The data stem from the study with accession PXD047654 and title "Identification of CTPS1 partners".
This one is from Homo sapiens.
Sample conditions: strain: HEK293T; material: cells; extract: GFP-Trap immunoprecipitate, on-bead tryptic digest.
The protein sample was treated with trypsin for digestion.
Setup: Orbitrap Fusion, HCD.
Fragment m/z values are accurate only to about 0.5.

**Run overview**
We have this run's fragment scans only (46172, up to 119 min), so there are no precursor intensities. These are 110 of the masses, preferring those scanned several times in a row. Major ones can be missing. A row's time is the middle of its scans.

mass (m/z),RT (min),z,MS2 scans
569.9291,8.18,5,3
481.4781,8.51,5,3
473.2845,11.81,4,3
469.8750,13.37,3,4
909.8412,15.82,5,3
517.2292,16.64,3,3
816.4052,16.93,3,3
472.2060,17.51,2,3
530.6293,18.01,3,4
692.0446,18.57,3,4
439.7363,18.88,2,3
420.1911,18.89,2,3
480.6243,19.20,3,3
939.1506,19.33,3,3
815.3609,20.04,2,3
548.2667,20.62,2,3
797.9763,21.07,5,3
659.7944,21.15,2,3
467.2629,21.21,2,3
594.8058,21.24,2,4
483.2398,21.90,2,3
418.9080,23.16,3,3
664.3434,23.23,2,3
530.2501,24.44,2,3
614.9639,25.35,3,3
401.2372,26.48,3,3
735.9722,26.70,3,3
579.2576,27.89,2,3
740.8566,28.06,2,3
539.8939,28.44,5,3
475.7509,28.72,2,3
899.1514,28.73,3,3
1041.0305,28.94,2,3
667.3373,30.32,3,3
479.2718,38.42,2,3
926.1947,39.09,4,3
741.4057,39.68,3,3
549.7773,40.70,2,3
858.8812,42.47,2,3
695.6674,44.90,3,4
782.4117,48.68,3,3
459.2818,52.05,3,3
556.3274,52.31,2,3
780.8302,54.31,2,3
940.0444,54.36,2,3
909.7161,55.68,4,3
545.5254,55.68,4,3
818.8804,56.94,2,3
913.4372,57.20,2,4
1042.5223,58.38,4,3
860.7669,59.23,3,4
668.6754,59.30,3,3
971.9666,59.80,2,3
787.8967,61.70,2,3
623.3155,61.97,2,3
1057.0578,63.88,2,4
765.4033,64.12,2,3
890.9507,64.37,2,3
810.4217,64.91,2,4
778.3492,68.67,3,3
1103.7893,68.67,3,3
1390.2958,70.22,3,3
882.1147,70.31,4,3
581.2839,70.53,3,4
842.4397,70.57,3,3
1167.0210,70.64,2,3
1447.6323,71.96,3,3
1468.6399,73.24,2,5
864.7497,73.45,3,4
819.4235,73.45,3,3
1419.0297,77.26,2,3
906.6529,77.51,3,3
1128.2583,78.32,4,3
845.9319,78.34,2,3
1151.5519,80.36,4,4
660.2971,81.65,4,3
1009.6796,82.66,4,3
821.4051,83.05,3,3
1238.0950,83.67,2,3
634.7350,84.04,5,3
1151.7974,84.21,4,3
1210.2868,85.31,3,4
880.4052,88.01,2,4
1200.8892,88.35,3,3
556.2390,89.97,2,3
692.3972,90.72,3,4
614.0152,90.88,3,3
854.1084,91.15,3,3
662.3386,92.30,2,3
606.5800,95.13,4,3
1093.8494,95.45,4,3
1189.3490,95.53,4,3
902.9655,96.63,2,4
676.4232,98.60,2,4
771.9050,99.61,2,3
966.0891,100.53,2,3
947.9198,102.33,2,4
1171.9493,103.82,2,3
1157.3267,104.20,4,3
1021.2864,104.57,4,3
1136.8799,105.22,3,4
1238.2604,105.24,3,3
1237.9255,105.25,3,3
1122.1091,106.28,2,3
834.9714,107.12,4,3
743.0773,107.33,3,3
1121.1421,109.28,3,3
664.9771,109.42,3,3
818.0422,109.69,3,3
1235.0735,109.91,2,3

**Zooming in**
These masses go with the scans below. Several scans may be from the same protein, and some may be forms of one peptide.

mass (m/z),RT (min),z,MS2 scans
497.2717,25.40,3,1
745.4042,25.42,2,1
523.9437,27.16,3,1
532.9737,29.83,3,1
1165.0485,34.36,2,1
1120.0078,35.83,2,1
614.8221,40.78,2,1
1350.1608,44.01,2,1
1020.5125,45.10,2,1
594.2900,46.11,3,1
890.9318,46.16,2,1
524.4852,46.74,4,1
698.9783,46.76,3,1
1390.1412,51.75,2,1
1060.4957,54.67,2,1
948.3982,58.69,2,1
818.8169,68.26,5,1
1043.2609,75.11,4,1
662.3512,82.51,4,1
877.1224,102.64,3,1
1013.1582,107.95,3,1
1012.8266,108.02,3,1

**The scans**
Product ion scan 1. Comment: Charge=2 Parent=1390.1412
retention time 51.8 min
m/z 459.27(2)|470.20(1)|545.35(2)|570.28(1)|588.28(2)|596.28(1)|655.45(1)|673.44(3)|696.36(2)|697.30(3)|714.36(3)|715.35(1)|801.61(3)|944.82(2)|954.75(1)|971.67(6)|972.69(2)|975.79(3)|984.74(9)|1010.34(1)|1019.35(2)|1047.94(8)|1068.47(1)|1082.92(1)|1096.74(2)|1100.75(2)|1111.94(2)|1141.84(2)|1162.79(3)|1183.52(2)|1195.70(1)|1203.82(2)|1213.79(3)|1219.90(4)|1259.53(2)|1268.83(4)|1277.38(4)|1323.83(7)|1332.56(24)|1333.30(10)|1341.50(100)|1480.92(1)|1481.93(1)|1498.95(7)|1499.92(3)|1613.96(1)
ID: NENTEGS[Phospho]PQEDGVELEGLKQRLEK (confidence 0.95)
Protein: DNA topoisomerase 2-alpha (TOP2A, P11388)
Peak assignments: b4 459.27, b5-H2O 570.28, b5 588.28, y5 673.44, b7-H3PO4 714.36, b7-H3PO4 isotope 715.35, y6 801.61, y8 971.67, y8 isotope 972.69, y17^2+ 984.74, y19-H3PO4^2+ 1047.94, b10-H3PO4 1068.47, y19^2+ 1096.74, y9 1100.75, y21-H3PO4^2+ 1162.79, b11-H3PO4 1183.52, b22-H3PO4^2+ 1203.82, y10 1213.79, y22-H3PO4^2+ 1219.90, y22^2+ 1268.83, y23^2+ 1333.30, p-H3PO4^2+ 1341.50, y13-H2O 1480.92, y13 1498.95, y13 isotope 1499.92

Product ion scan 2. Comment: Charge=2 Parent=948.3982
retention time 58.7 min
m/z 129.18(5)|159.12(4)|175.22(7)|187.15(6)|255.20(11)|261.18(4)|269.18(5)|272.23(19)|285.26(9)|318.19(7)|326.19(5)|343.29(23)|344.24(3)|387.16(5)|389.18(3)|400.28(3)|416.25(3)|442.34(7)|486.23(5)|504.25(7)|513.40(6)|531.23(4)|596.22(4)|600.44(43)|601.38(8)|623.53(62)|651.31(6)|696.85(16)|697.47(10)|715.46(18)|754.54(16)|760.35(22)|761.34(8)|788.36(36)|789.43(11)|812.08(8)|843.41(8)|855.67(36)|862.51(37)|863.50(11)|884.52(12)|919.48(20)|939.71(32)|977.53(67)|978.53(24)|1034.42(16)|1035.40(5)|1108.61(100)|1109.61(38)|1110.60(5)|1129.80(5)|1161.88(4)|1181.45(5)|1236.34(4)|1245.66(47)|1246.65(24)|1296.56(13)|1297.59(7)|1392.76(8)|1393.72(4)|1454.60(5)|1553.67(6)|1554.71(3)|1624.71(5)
ID: GESDDFHMDFDSAVAPR (confidence 0.99)
Protein: DNA topoisomerase 2-alpha (TOP2A, P11388)
Peak assignments: a2 159.12, y1 175.22, b2 187.15, y2-NH3 255.20, y2 272.23, y3-NH3 326.19, y3 343.29, b4 389.18, y4 442.34, b5-H2O 486.23, b5 504.25, y5 513.40, y6 600.44, y6 isotope 601.38, y11^2+ 623.53, b6 651.31, y12^2+ 696.85, y7-H2O 697.47, y7 715.46, y13^2+ 754.54, a7 760.35, b7 788.36, b7 isotope 789.43, y14^2+ 812.08, y15^2+ 855.67, y8 862.51, y8 isotope 863.50, b8 919.48, p-H2O^2+ 939.71, y9 977.53, y9 isotope 978.53, b9 1034.42, b9 isotope 1035.40, y10 1108.61, y10 isotope 1109.61, b10 1181.45, y11 1245.66, y11 isotope 1246.65, b11 1296.56, b11 isotope 1297.59, y12 1392.76, y12 isotope 1393.72, b13 1454.60, b14 1553.67, b14 isotope 1554.71, b15 1624.71

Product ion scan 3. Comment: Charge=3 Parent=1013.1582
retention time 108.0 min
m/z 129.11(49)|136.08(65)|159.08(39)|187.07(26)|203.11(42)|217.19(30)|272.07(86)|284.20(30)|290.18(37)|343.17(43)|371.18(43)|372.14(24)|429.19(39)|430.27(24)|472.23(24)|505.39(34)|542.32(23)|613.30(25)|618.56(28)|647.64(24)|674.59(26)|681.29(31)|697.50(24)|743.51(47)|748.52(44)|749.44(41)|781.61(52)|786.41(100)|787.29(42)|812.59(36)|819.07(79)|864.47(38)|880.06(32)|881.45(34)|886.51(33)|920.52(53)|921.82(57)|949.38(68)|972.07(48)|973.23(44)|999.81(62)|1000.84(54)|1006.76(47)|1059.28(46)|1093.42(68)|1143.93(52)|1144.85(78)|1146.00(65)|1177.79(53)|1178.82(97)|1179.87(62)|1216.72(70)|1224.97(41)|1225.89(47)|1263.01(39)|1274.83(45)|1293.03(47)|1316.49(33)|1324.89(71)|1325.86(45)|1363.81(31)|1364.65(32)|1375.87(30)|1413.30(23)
ID: SDSVTDSGPTFNYLLDM[Oxidation]PLWYLTKEK at M+1 (confidence 0.90)
Protein: DNA topoisomerase 2-alpha (TOP2A, P11388)
Peak assignments: immonium Y 136.08, immonium W 159.08, b2 203.11, b3 290.18, b5-H2O 472.23, y4 505.39, y5 618.56, y16^3+ 697.50, y6 781.61, y15^2+ 972.07, y18^2+ 1144.85, y9 1177.79, y20^2+ 1216.72, y10 or y22^2+ 1324.89

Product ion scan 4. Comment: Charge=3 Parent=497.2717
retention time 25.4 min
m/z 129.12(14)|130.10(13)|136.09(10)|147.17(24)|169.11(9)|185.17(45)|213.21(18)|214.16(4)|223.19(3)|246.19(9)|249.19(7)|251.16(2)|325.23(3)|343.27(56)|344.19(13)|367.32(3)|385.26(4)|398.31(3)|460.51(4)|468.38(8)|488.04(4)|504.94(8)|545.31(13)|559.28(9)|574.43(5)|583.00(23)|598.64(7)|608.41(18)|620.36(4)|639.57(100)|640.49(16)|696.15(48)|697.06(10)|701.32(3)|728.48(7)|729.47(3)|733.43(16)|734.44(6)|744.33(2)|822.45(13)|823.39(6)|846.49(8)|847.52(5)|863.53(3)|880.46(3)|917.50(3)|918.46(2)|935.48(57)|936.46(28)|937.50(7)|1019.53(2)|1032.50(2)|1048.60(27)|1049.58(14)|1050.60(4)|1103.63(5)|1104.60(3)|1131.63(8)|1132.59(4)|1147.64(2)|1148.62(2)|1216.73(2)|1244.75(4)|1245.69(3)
ID: VLIQRGYDSDPVK (confidence 0.99)
Protein: DNA topoisomerase 2-alpha (TOP2A, P11388)
Peak assignments: y1-H2O 129.12, immonium Y 136.09, y1 147.17, a2 185.17, b2 213.21, y2 246.19, y3 343.27, y5 545.31, y10^2+ 583.00, y11^2+ 639.57, y12^2+ 696.15, y8 880.46, y9-NH3 1019.53, b9 1032.50, b10 1147.64, b10 isotope 1148.62, b11 1244.75, b11 isotope 1245.69

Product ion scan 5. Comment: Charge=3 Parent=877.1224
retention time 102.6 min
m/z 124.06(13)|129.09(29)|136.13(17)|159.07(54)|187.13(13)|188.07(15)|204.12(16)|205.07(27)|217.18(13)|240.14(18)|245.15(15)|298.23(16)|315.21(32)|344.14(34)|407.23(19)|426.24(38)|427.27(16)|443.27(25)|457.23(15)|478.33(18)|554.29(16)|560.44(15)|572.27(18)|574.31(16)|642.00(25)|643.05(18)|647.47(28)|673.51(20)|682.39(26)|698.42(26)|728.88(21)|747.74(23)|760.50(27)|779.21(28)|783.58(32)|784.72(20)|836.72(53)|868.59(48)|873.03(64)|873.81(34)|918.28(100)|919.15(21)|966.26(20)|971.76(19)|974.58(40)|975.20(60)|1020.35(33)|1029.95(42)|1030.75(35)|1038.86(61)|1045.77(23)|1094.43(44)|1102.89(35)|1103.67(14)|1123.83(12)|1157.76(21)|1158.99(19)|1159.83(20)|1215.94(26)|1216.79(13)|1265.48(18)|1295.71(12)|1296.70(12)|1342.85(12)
ID: [Gln->pyro-Glu]-QQWQQLYDTLNAWKQNLNKVK (confidence 0.99)
Protein: Eukaryotic translation initiation factor 3 subunit M (EIF3M, Q7L2H7)
Peak assignments: y1-H2O 129.09, immonium Y 136.13, immonium W 159.07, b2 240.14, b3 426.24, b4 554.29, b5 682.39, y6-NH3 698.42, y12^2+ 728.88, y13^2+ 779.21, y14^2+ 836.72, y15^2+ 918.28, y8 971.76, y16^2+ 974.58, y17^2+ 1038.86, y18^2+ 1102.89, y9 1157.76, y11 1342.85

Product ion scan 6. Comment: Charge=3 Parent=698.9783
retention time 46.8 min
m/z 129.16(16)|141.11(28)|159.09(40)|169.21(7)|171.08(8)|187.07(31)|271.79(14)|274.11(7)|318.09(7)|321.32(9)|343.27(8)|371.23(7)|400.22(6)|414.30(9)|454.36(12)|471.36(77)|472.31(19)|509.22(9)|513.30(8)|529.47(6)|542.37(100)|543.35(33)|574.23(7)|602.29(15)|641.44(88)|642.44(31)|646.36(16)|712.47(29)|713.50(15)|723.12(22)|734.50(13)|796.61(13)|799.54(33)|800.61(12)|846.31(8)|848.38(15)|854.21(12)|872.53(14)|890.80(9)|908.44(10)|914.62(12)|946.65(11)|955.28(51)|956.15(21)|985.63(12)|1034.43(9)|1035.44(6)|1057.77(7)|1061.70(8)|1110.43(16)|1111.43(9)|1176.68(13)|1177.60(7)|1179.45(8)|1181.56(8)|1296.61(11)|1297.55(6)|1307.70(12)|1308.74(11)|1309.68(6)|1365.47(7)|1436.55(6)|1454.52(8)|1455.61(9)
Compared with scan 2, this peptide measures about 199.13 Da heavier. The peaks in common include that scan's b2, b9, b10, b11 and b13. Shifted by that mass: scan 2's y2 to 471.36 (y4 here), y3 to 542.37 (y5 here), y4 to 641.44 (y6 here), y5 to 712.47 (y7 here), y6 to 799.54 (y8 here).
ID: GESDDFHMDFDSAVAPRAK (confidence 0.99)
Protein: DNA topoisomerase 2-alpha (TOP2A, P11388)
Peak assignments: y1-H2O 129.16, a2 159.09, b2-H2O 169.21, b2 187.07, y5^2+ 271.79, b3 274.11, y6^2+ 321.32, b4-H2O 371.23, y8^2+ 400.22, y4-NH3 454.36, y4 471.36, y4 isotope 472.31, y5 542.37, y5 isotope 543.35, y6 641.44, y6 isotope 642.44, y7 712.47, y7 isotope 713.50, y13^2+ 723.12, y14^2+ 796.61, y8 799.54, y8 isotope 800.61, y15^2+ 854.21, y9 914.62, y17^2+ 955.28, b9 1034.43, b9 isotope 1035.44, y10 1061.70, y11 1176.68, y11 isotope 1177.60, b10 1181.56, b11 1296.61, b11 isotope 1297.55, y12 1307.70, y12 isotope 1308.74, b12-H2O 1365.47, b13-H2O 1436.55, b13 1454.52, b13 isotope 1455.61

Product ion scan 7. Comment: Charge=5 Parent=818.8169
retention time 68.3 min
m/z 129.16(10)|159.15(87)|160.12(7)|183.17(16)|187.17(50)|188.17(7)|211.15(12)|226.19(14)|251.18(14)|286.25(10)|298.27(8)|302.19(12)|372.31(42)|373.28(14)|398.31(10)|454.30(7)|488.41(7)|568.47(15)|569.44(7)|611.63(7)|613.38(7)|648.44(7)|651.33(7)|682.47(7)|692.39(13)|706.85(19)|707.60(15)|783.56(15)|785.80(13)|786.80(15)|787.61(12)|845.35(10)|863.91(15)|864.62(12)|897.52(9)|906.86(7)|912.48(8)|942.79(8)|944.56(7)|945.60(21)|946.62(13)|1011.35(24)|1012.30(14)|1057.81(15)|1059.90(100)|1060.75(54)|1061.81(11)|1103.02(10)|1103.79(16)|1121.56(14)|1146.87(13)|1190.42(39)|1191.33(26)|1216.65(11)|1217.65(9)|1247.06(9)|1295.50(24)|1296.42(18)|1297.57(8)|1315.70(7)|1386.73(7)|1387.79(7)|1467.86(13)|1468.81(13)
ID: SVVSDLEADDVKGSVPLSSSPPATHFPDETEITNPVPKK (confidence 0.98)
Protein: DNA topoisomerase 2-alpha (TOP2A, P11388)
Peak assignments: y1-H2O 129.16, a2 159.15, b2 187.17, b3 286.25, y3 372.31, y4-NH3 454.30, b5 488.41, y5 568.47, y5 isotope 569.44, y6 682.47, y19^3+ 706.85, y7 783.56, y24^3+ 863.91, y18^2+ 1011.35, y19^2+ 1059.90, y20^2+ 1103.02, y21^2+ 1146.87, y22^2+ 1190.42, y23^2+ 1247.06, y24^2+ 1295.50, b13 1315.70, y13 1467.86, y13 isotope 1468.81

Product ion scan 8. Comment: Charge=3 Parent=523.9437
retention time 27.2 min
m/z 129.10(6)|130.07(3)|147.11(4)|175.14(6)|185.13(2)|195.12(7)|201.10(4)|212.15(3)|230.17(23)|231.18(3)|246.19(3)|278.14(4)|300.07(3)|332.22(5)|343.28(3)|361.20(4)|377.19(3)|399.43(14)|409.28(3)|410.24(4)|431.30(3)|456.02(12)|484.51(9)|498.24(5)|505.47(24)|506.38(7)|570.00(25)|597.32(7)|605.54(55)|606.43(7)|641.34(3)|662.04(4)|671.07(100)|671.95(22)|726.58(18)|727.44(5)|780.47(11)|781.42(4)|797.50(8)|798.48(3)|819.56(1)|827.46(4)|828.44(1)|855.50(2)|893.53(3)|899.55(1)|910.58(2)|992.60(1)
ID: TQMAEVLPSPRGQR (confidence 0.99)
Protein: DNA topoisomerase 2-alpha (TOP2A, P11388)
Peak assignments: y1 175.14, b2-H2O 212.15, b2 230.17, b3 361.20, y7^2+ 399.43, y8^2+ 456.02, y13-H2O^3+ 484.51, y4-H2O 498.24, y9^2+ 505.47, y10^2+ 570.00, y11^2+ 605.54, y12^2+ 671.07, y7-NH3 780.47, y7-NH3 isotope 781.42, y7 797.50, y7 isotope 798.48, y8-NH3 893.53, y8 910.58

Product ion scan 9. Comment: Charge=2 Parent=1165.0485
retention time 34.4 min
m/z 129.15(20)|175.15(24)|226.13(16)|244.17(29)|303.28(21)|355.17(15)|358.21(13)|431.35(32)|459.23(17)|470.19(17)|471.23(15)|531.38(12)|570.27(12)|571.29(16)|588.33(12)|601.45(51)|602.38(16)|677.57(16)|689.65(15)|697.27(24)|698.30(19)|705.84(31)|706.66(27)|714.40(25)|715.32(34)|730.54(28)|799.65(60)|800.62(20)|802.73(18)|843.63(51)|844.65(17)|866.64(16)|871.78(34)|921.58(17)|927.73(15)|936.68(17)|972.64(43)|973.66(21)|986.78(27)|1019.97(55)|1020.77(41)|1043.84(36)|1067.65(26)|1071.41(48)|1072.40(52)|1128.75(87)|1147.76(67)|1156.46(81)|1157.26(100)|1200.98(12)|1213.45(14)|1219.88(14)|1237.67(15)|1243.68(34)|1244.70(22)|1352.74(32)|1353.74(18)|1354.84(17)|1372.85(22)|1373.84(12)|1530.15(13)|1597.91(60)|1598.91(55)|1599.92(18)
Relative to scan 1, this peptide measures about 450.19 Da lighter. The peaks in common include that scan's b4 and b5. Moved by the same mass, divided by the ion's charge: scan 1's y19^2+ to 871.78 (y16^2+ here), y22^2+ to 1043.84 (y19^2+ here).
ID: NENTEGSPQEDGVELEGLKQR (confidence 0.99)
Protein: DNA topoisomerase 2-alpha (TOP2A, P11388)
Peak assignments: y1 175.15, b2-H2O 226.13, b2 244.17, y2 303.28, b3 358.21, y3 431.35, b4 459.23, b5-H2O 570.27, b5-NH3 571.29, b5 588.33, y5 601.45, y5 isotope 602.38, b7-H2O 714.40, b7-NH3 715.32, y6 730.54, y14^2+ 799.65, y7 843.63, y7 isotope 844.65, y16^2+ 871.78, y8 972.64, y8 isotope 973.66, y18^2+ 986.78, y19^2+ 1043.84, y10 1128.75, p-H2O^2+ 1156.46, y11 1243.68, y11 isotope 1244.70, y12 1372.85, y12 isotope 1373.84, y14 1597.91, y14 isotope 1598.91

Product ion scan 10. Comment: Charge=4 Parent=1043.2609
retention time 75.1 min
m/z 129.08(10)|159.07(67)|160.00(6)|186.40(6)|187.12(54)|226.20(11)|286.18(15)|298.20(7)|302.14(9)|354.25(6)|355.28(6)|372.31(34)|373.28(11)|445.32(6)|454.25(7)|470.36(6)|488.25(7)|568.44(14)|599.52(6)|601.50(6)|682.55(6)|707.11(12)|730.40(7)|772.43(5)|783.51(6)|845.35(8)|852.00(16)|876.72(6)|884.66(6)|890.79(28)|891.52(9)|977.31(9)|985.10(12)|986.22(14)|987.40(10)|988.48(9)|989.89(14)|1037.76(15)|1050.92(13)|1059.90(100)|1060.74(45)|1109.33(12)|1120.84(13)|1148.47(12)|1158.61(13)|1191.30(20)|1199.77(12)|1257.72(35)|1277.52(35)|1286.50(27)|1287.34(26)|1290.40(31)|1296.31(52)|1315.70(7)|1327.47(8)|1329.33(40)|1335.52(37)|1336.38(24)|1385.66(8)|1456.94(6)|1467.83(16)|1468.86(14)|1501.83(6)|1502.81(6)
Compared with scan 7, this peptide measures about 79.97 Da heavier. Recurring here: scan 7's b13, y3, y5, y6, y7, y13, y19^2+ and y19^3+. Moved by the same mass, divided by the ion's charge: scan 7's y24^2+ to 1335.52.
ID: SVVSDLEADDVKGSVPLSSS[Phospho]PPATHFPDETEITNPVPKK (confidence 0.55); SVVSDLEADDVKGSVPLS[Phospho]SSPPATHFPDETEITNPVPKK (confidence 0.15); SVVSDLEADDVKGSVPLSS[Phospho]SPPATHFPDETEITNPVPKK (confidence 0.10); something unlisted (confidence 0.20)
Positional isomers that this scan does not fully resolve.
Protein: DNA topoisomerase 2-alpha (TOP2A, P11388)
Peak assignments under the best match: y1-H2O 129.08, a2 159.07, b2 187.12, b3 286.18, y3-H2O 354.25, y3 372.31, y4-NH3 454.25, b5-H2O 470.36, b5 488.25, y5 568.44, b6 601.50, y6 682.55, y19^3+ 707.11, b7 730.40, y7 783.51, y15^2+ 876.72, y24^3+ or y25-H3PO4^3+ 890.79, y19^2+ 1059.90, y23^2+ or y24-H3PO4^2+ 1286.50, b13 1315.70, y24^2+ 1335.52, b14-NH3 1385.66, y27^2+ 1456.94, y13 1467.83, y13 isotope 1468.86, b15 1501.83, b15 isotope 1502.81

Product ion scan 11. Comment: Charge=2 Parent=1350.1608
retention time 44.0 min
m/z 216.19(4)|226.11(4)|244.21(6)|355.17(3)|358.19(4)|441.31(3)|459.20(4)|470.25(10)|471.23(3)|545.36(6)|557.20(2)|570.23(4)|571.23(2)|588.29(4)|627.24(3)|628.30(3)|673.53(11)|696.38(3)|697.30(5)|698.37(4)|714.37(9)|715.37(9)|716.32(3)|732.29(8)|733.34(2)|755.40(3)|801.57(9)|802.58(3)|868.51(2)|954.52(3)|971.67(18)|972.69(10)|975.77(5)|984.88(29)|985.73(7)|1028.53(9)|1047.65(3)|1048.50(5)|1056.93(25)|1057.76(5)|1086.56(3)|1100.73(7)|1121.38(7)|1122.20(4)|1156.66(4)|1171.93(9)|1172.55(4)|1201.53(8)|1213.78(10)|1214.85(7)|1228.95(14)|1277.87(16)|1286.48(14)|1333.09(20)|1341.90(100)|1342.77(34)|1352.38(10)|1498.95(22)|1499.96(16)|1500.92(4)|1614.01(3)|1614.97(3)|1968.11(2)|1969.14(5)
Relative to scan 1, the neutral mass is about 79.96 Da lighter. Shared peaks include that scan's b5, y5, y6, y8, y9, y10, y13 and y17^2+. Shifted by that mass, divided by the ion's charge: scan 1's y19^2+ to 1056.93, y22^2+ to 1228.95.
ID: NENTEGSPQEDGVELEGLKQRLEK (confidence 0.99)
Protein: DNA topoisomerase 2-alpha (TOP2A, P11388)
Peak assignments: a2 216.19, b2-H2O 226.11, b2 244.21, b3 358.19, b4-H2O 441.31, b4 459.20, y4 545.36, b5-H2O 570.23, b5 588.29, b6-H2O 627.24, y5 673.53, b7-H2O 714.37, b7 732.29, b7 isotope 733.34, y6 801.57, y6 isotope 802.58, y8 971.67, y8 isotope 972.69, y17-H2O^2+ 975.77, y17^2+ 984.88, y18^2+ 1028.53, y19-H2O^2+ 1047.65, y19^2+ 1056.93, b10 1086.56, y9 1100.73, y20^2+ 1121.38, y21^2+ 1171.93, b11 1201.53, y10 1213.78, y10 isotope 1214.85, y22^2+ 1228.95, y13 1498.95, y13 isotope 1499.96, y14 1614.01, y14 isotope 1614.97, y17 1968.11

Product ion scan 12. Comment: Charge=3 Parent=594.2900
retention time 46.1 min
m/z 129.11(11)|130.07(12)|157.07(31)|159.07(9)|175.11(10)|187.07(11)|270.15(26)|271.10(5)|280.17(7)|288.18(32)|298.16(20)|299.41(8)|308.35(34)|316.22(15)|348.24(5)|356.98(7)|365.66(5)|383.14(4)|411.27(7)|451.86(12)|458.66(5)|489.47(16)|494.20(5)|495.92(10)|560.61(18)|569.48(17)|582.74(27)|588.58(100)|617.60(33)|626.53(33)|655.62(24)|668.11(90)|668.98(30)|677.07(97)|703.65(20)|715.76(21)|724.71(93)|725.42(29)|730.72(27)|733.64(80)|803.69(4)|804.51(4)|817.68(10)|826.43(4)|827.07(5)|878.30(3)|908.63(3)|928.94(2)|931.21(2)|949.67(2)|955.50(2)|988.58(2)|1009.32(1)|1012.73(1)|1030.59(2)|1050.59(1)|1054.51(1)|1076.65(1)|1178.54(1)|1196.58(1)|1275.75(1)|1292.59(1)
ID: EWLTNFMEDRRQR (confidence 0.99)
Protein: DNA topoisomerase 2-alpha (TOP2A, P11388) (or a close relative)
Peak assignments: y1-H2O 157.07, immonium W 159.07, y1 175.11, a2 288.18, b2-H2O 298.16, y4^2+ 308.35, b2 316.22, y5^2+ 365.66, b3-H2O 411.27, y10^3+ 451.86, y11^3+ 489.47, y7^2+ 495.92, y8-H2O^2+ or y8-NH3^2+ 560.61, y8^2+ 569.48, p-H2O^3+ 588.58, y9^2+ 626.53, y10^2+ 677.07, b11-H2O^2+ or y5 730.72, y11^2+ 733.64, b12^2+ 803.69, y12-H2O^2+ 817.68, y12^2+ 826.43

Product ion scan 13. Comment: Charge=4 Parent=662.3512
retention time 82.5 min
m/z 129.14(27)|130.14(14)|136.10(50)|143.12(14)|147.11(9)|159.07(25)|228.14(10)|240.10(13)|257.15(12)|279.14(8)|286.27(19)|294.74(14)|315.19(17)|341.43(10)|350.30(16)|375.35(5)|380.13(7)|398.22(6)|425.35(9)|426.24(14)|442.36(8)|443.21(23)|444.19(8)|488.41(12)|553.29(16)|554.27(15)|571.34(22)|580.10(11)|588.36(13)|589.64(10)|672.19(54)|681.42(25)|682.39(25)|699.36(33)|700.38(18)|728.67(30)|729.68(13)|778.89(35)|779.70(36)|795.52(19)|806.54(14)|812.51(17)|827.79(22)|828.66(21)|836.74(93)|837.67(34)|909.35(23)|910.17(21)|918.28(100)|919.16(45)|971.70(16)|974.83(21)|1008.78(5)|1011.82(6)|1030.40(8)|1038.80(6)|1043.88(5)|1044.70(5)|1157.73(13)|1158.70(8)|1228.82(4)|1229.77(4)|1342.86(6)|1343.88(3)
Relative to scan 5, this peptide measures about 17.03 Da heavier. Recurring here: that scan's y9, y11, y12^2+, y13^2+, y14^2+, y15^2+, y16^2+ and y17^2+. Shifted by that mass: that scan's b2 to 257.15, b3 to 443.21, b4 to 571.34, b5 to 699.36.
ID: QQWQQLYDTLNAWKQNLNKVK (confidence 0.99)
Protein: Eukaryotic translation initiation factor 3 subunit M (EIF3M, Q7L2H7)
Peak assignments: y1-H2O or b2^2+ 129.14, immonium Y 136.10, y1 147.11, immonium W 159.07, y2-H2O 228.14, b2-NH3 240.10, b2 257.15, b4^2+ 286.27, b5^2+ 350.30, b3-H2O 425.35, b3-NH3 426.24, b3 443.21, b3 isotope 444.19, y4 488.41, b4-H2O 553.29, b4 571.34, y11^2+ 672.19, b5-H2O 681.42, b5 699.36, b5 isotope 700.38, y12^2+ 728.67, y13^2+ 778.89, b6 812.51, y14^2+ 836.74, y15^2+ 918.28, y8 971.70, y16^2+ 974.83, y17^2+ 1038.80, y9 1157.73, y9 isotope 1158.70, y10 1228.82, y11 1342.86, y11 isotope 1343.88

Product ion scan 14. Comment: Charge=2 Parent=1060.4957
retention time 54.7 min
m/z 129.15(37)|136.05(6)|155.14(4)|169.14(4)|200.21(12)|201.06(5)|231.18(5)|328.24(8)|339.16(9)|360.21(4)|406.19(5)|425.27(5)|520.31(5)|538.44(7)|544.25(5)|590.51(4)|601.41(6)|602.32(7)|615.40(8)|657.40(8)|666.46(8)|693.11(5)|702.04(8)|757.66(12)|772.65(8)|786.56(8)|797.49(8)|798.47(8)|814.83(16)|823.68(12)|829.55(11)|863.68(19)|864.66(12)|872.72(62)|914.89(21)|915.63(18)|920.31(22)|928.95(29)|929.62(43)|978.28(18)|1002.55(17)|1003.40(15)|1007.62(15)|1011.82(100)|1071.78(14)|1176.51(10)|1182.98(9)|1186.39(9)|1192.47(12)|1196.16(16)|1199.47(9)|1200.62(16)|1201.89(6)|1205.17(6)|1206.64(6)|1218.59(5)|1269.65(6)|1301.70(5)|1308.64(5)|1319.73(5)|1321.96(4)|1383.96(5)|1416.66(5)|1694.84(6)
ID: AKKPIKYLEES[Phospho]DEDDLF (confidence 0.90)
Protein: DNA topoisomerase 2-alpha (TOP2A, P11388)
Peak assignments: immonium Y 136.05, b2 200.21, b3 328.24, b4 425.27, b5-H2O 520.31, b5 538.44, b6 666.46, b12-H3PO4^2+ 693.11, b13-H3PO4^2+ 757.66, b14-H3PO4^2+ 814.83, b7 829.55, b15-H3PO4^2+ 872.72, y7 920.31, b16-H3PO4^2+ 928.95, b16^2+ 978.28, p-H3PO4^2+ 1011.82, b9 1071.78, b10 1200.62, b11-H3PO4 1269.65, y14-H3PO4 1694.84

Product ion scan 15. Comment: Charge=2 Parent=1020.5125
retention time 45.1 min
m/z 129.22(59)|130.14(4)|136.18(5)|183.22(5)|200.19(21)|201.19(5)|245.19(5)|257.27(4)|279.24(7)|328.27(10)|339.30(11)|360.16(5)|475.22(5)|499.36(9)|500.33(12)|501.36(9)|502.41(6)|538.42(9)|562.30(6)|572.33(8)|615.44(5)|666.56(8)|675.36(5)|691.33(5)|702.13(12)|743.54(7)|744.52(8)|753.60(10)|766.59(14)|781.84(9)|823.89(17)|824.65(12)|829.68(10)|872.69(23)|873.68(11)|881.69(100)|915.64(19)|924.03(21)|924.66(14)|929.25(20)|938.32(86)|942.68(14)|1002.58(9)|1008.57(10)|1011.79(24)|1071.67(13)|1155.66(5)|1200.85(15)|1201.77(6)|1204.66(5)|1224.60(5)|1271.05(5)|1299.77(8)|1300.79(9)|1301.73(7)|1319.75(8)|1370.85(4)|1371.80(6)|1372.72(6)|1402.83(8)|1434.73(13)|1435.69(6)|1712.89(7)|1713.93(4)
Relative to scan 14, this peptide measures about 79.97 Da lighter. The peaks in common include that scan's b2, b3, b5, b6, b7, b9 and b10. Moved by the same mass, divided by the ion's charge: that scan's b16^2+ to 938.32.
ID: AKKPIKYLEESDEDDLF (confidence 0.99)
Protein: DNA topoisomerase 2-alpha (TOP2A, P11388)
Peak assignments: immonium Y 136.18, b2-NH3 183.22, b2 200.19, y2 279.24, b3 328.27, b5 538.42, b6 666.56, b12^2+ 702.13, b13^2+ 766.59, b14^2+ 823.89, b7 829.68, b15^2+ 881.69, b8-H2O 924.66, b16^2+ 938.32, b8 942.68, p-H2O^2+ 1011.79, b9 1071.67, b10 1200.85, b10 isotope 1201.77, b12 1402.83, y14 1712.89, y14 isotope 1713.93

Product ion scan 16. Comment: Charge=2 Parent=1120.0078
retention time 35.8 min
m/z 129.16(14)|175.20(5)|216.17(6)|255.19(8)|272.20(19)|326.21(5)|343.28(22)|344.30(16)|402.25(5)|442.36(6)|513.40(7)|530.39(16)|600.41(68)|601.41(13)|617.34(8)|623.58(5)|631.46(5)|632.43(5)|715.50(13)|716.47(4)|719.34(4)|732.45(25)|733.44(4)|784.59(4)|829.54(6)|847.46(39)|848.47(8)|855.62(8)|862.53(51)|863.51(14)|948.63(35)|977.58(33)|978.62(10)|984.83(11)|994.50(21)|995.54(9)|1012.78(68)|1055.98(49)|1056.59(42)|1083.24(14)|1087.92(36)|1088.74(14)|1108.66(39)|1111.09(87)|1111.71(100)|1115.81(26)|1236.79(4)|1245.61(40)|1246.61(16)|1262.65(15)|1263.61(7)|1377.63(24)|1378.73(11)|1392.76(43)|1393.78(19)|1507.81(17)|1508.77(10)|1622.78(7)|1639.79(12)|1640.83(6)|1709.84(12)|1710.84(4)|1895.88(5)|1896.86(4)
Against scan 2, this peptide measures about 343.22 Da heavier. Recurring here: that scan's y7, y8, y9, y10, y11, y11^2+, y12 and y15^2+. Moved by the same mass: scan 2's b2 to 530.39 (b5 here), b4 to 732.45 (b7 here), b5 to 847.46 (b8 here), b6 to 994.50 (b9 here), b8 to 1262.65 (b11 here).
ID: KSKGESDDFHMDFDSAVAPR (confidence 0.99)
Protein: DNA topoisomerase 2-alpha (TOP2A, P11388)
Peak assignments: y1 175.20, b2 216.17, y2-NH3 255.19, y2 272.20, y3 343.28, b3 344.30, y4 442.36, b5 530.39, y6 600.41, y6 isotope 601.41, b6 617.34, y11^2+ 623.58, y7 715.50, y7 isotope 716.47, b7 732.45, b7 isotope 733.44, b8-H2O 829.54, b8 847.46, b8 isotope 848.47, y15^2+ 855.62, y8 862.53, y8 isotope 863.51, y17^2+ 948.63, y9 977.58, y9 isotope 978.62, b18^2+ 984.83, b9 994.50, b9 isotope 995.54, y18^2+ 1012.78, y19^2+ 1055.98, y10 1108.66, p-H2O^2+ 1111.09, y11 1245.61, y11 isotope 1246.61, b11 1262.65, b11 isotope 1263.61, b12 1377.63, b12 isotope 1378.73, y12 1392.76, y12 isotope 1393.78, y13 1507.81, y13 isotope 1508.77, b14 1639.79, b14 isotope 1640.83, y15 1709.84, y15 isotope 1710.84, y17 1895.88, b17 1896.86

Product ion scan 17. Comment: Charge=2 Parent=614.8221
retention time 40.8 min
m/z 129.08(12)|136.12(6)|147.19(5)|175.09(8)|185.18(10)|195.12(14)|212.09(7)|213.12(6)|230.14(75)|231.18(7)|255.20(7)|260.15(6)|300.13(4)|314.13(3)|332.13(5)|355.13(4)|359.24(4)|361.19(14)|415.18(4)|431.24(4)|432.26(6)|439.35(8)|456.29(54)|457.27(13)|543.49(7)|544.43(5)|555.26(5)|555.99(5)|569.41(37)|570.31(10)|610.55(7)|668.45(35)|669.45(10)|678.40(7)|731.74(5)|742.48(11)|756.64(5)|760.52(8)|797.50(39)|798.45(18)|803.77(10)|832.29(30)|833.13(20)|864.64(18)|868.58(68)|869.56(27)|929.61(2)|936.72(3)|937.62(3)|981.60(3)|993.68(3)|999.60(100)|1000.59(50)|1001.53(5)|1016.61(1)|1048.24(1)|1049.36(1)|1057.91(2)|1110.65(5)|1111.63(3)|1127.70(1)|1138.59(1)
Against scan 8, this peptide measures about 341.18 Da lighter. Shared peaks include scan 8's b2, b3 and y1. Shifted by that mass: scan 8's y7 to 456.29 (y4 here), y8 to 569.41 (y5 here).
ID: TQMAEVLPSPR (confidence 0.99)
Protein: DNA topoisomerase 2-alpha (TOP2A, P11388)
Peak assignments: y1 175.09, b2-H2O 212.09, b2 230.14, y2-NH3 255.20, y3 359.24, b3 361.19, b4-NH3 415.18, b4 432.26, y4-NH3 439.35, y4 456.29, y4 isotope 457.27, y5 569.41, y5 isotope 570.31, y6 668.45, y6 isotope 669.45, y7 797.50, y7 isotope 798.45, y8 868.58, y8 isotope 869.56, a9 929.61, y9-H2O 981.60, y9 999.60, y9 isotope 1000.59, y10-NH3 1110.65, y10-NH3 isotope 1111.63

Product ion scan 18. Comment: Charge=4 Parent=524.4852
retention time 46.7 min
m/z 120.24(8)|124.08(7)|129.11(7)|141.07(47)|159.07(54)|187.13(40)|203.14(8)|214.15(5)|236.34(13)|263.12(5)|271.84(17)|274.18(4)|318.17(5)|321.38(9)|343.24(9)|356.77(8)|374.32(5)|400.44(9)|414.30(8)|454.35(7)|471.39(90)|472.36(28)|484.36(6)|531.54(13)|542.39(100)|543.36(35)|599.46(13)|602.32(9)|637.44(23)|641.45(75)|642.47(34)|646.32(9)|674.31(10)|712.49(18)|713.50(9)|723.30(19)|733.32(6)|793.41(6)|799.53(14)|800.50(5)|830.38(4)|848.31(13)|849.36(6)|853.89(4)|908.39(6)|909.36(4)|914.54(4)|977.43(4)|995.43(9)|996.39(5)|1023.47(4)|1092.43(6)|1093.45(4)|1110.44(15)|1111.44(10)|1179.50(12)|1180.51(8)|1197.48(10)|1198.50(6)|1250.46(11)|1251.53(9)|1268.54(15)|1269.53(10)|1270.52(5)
Same neutral mass as scan 6, in a different charge state and at about the same time. Recurring here: scan 6's y6, y6^2+, y7, y8, y8^2+, y9, y13^2+ and y15^2+.
ID: GESDDFHMDFDSAVAPRAK (confidence 0.99)
Protein: DNA topoisomerase 2-alpha (TOP2A, P11388)
Peak assignments: immonium F 120.24, y1-H2O 129.11, a2 159.07, b2 187.13, y4^2+ 236.34, y5^2+ 271.84, b3 274.18, y6^2+ 321.38, y7^2+ 356.77, y3 374.32, y8^2+ 400.44, y4-NH3 454.35, y4 471.39, y4 isotope 472.36, y10^2+ or y14^3+ 531.54, y5 542.39, y5 isotope 543.36, y6 641.45, y6 isotope 642.47, y7 712.49, y7 isotope 713.50, y13^2+ 723.30, y8 799.53, y8 isotope 800.50, y15^2+ 853.89, y9 914.54

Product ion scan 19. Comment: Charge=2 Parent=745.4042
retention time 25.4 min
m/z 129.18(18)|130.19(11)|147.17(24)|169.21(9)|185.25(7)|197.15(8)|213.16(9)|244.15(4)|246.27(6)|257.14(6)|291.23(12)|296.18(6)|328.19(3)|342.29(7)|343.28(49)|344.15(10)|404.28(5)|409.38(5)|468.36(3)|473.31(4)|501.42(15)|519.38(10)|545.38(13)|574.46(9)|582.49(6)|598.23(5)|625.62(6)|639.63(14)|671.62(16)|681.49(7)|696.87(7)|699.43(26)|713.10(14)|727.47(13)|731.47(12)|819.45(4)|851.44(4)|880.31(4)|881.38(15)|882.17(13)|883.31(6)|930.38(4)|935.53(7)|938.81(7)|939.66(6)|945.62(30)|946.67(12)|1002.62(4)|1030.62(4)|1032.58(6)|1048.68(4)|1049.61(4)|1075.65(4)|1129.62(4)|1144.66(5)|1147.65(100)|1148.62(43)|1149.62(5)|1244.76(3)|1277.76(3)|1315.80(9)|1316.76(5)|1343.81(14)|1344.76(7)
The same neutral mass as scan 4, at another charge and at about the same time. Recurring here: scan 4's b9, b10, b11, y1, y2, y3, y5 and y11^2+.
ID: VLIQRGYDSDPVK (confidence 0.99)
Protein: DNA topoisomerase 2-alpha (TOP2A, P11388)
Peak assignments: y1-H2O 129.18, y1 147.17, a2 185.25, b2 213.16, y2 246.27, y3 343.28, y5 545.38, a5 582.49, y11^2+ 639.63, b8 945.62, b8 isotope 946.67, b9 1032.58, b10-H2O 1129.62, b10 1147.65, b10 isotope 1148.62, b11 1244.76, y11 1277.76, a12 1315.80, b12 1343.81, b12 isotope 1344.76

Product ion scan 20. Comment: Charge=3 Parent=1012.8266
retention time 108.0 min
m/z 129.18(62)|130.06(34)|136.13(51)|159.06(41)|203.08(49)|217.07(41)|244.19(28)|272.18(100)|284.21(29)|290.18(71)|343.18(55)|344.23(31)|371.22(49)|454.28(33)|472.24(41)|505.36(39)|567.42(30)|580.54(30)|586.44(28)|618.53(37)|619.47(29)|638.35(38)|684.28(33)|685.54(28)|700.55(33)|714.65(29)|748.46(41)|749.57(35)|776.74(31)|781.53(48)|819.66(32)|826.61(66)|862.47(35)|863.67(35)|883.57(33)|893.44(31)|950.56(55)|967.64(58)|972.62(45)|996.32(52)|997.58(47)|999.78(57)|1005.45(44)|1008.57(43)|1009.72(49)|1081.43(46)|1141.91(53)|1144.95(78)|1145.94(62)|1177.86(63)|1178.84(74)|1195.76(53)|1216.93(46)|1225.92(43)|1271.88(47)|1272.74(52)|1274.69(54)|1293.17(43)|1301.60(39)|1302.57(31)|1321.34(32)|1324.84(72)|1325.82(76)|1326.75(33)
ID: SDSVTDSGPTFNYLLDM[Oxidation]PLWYLTKEK (confidence 0.90)
Protein: DNA topoisomerase 2-alpha (TOP2A, P11388)
Peak assignments: y1-H2O 129.18, immonium Y 136.13, immonium W 159.06, b2 203.08, y4-H2O^2+ 244.19, b3-H2O 272.18, b3 290.18, b4-H2O 371.22, b5-H2O 472.24, y4 505.36, y5 618.53, y6 781.53, y7 967.64, y18^2+ 1144.95, y9 1177.86, y20^2+ 1216.93, y10 or y22^2+ 1324.84

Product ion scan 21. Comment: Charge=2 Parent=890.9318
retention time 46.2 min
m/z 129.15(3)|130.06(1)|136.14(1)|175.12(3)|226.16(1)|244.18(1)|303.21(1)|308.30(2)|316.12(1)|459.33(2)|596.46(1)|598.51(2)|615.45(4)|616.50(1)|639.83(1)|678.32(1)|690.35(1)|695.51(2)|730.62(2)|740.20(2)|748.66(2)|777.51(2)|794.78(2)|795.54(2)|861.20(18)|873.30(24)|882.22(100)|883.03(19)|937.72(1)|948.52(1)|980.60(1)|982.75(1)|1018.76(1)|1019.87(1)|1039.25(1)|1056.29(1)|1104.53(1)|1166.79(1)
ID: EWLTNFMEDRRQR (confidence 0.99)
Protein: DNA topoisomerase 2-alpha (TOP2A, P11388) (or a close relative)
Peak assignments: y1 175.12, y3 459.33, y4 615.45, y4 isotope 616.50, b12-H2O^2+ 794.78, p-H2O^2+ 882.22

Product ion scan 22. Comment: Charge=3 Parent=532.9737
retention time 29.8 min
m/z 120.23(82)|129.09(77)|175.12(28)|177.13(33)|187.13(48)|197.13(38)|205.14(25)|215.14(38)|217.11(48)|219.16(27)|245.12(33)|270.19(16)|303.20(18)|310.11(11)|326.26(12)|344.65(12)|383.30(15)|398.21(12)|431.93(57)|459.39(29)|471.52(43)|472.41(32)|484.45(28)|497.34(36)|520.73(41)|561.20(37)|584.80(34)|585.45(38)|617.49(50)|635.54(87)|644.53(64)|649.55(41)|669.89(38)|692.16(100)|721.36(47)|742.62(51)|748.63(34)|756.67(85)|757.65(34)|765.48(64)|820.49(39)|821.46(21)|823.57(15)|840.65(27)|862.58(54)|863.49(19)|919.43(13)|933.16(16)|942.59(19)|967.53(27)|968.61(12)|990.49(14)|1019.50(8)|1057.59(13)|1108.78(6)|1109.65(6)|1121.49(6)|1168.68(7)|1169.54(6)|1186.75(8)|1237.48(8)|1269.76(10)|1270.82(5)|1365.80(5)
ID: TIITSPESLNLPRR (confidence 0.99)
Protein: Rho guanine nucleotide exchange factor 4 (ARHGEF4, Q9NR80)
Peak assignments: y1 175.12, a2 187.13, b2-H2O 197.13, b2 215.14, b3-H2O 310.11, b9^2+ 471.52, y10^2+ 584.80, y11^2+ 635.54, y12^2+ 692.16, y13^2+ 748.63, b9 942.59, y8-NH3 967.53, y8-NH3 isotope 968.61, y10 1168.68, y11 1269.76, y11 isotope 1270.82, y12-NH3 1365.80

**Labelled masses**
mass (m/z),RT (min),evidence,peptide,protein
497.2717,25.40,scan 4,VLIQRGYDSDPVK,TOP2A
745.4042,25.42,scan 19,VLIQRGYDSDPVK,TOP2A
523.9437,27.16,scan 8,TQMAEVLPSPRGQR,TOP2A
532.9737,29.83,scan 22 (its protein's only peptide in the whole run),TIITSPESLNLPRR,ARHGEF4 (rests on one peptide)
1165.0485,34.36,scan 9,NENTEGSPQEDGVELEGLKQR,TOP2A
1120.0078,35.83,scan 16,KSKGESDDFHMDFDSAVAPR,TOP2A
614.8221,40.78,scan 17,TQMAEVLPSPR,TOP2A
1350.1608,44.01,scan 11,NENTEGSPQEDGVELEGLKQRLEK,TOP2A
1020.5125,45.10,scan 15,AKKPIKYLEESDEDDLF,TOP2A
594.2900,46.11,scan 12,EWLTNFMEDRRQR,TOP2A (or a close relative)
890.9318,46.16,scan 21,EWLTNFMEDRRQR,TOP2A (or a close relative)
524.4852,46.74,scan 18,GESDDFHMDFDSAVAPRAK,TOP2A
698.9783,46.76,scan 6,GESDDFHMDFDSAVAPRAK,TOP2A
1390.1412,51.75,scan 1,NENTEGS[Phospho]PQEDGVELEGLKQRLEK,TOP2A
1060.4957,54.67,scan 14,AKKPIKYLEES[Phospho]DEDDLF,TOP2A
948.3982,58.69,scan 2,GESDDFHMDFDSAVAPR,TOP2A
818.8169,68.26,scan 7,SVVSDLEADDVKGSVPLSSSPPATHFPDETEITNPVPKK,TOP2A
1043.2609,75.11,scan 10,SVVSDLEADDVKGSVPLSSS[Phospho]PPATHFPDETEITNPVPKK (site uncertain),TOP2A
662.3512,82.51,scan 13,QQWQQLYDTLNAWKQNLNKVK,EIF3M
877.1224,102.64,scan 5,[Gln->pyro-Glu]-QQWQQLYDTLNAWKQNLNKVK,EIF3M
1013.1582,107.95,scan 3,SDSVTDSGPTFNYLLDM[Oxidation]PLWYLTKEK at M+1,TOP2A
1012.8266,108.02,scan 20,SDSVTDSGPTFNYLLDM[Oxidation]PLWYLTKEK,TOP2A

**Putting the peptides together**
- Scans 1, 2, 3, 4, 6, 7, 8, 9, 10, 11, 12, 14, 15, 16, 17, 18, 19, 20 and 21: 12 peptides of DNA topoisomerase 2-alpha (TOP2A, P11388). These scans cover residues 663-675, 1076-1088, 1115-1140, 1205-1218, 1241-1264, 1374-1412, 1490-1511 and 1515-1531 of its 1531 residues. 1 of the peptides could also come from a close relative.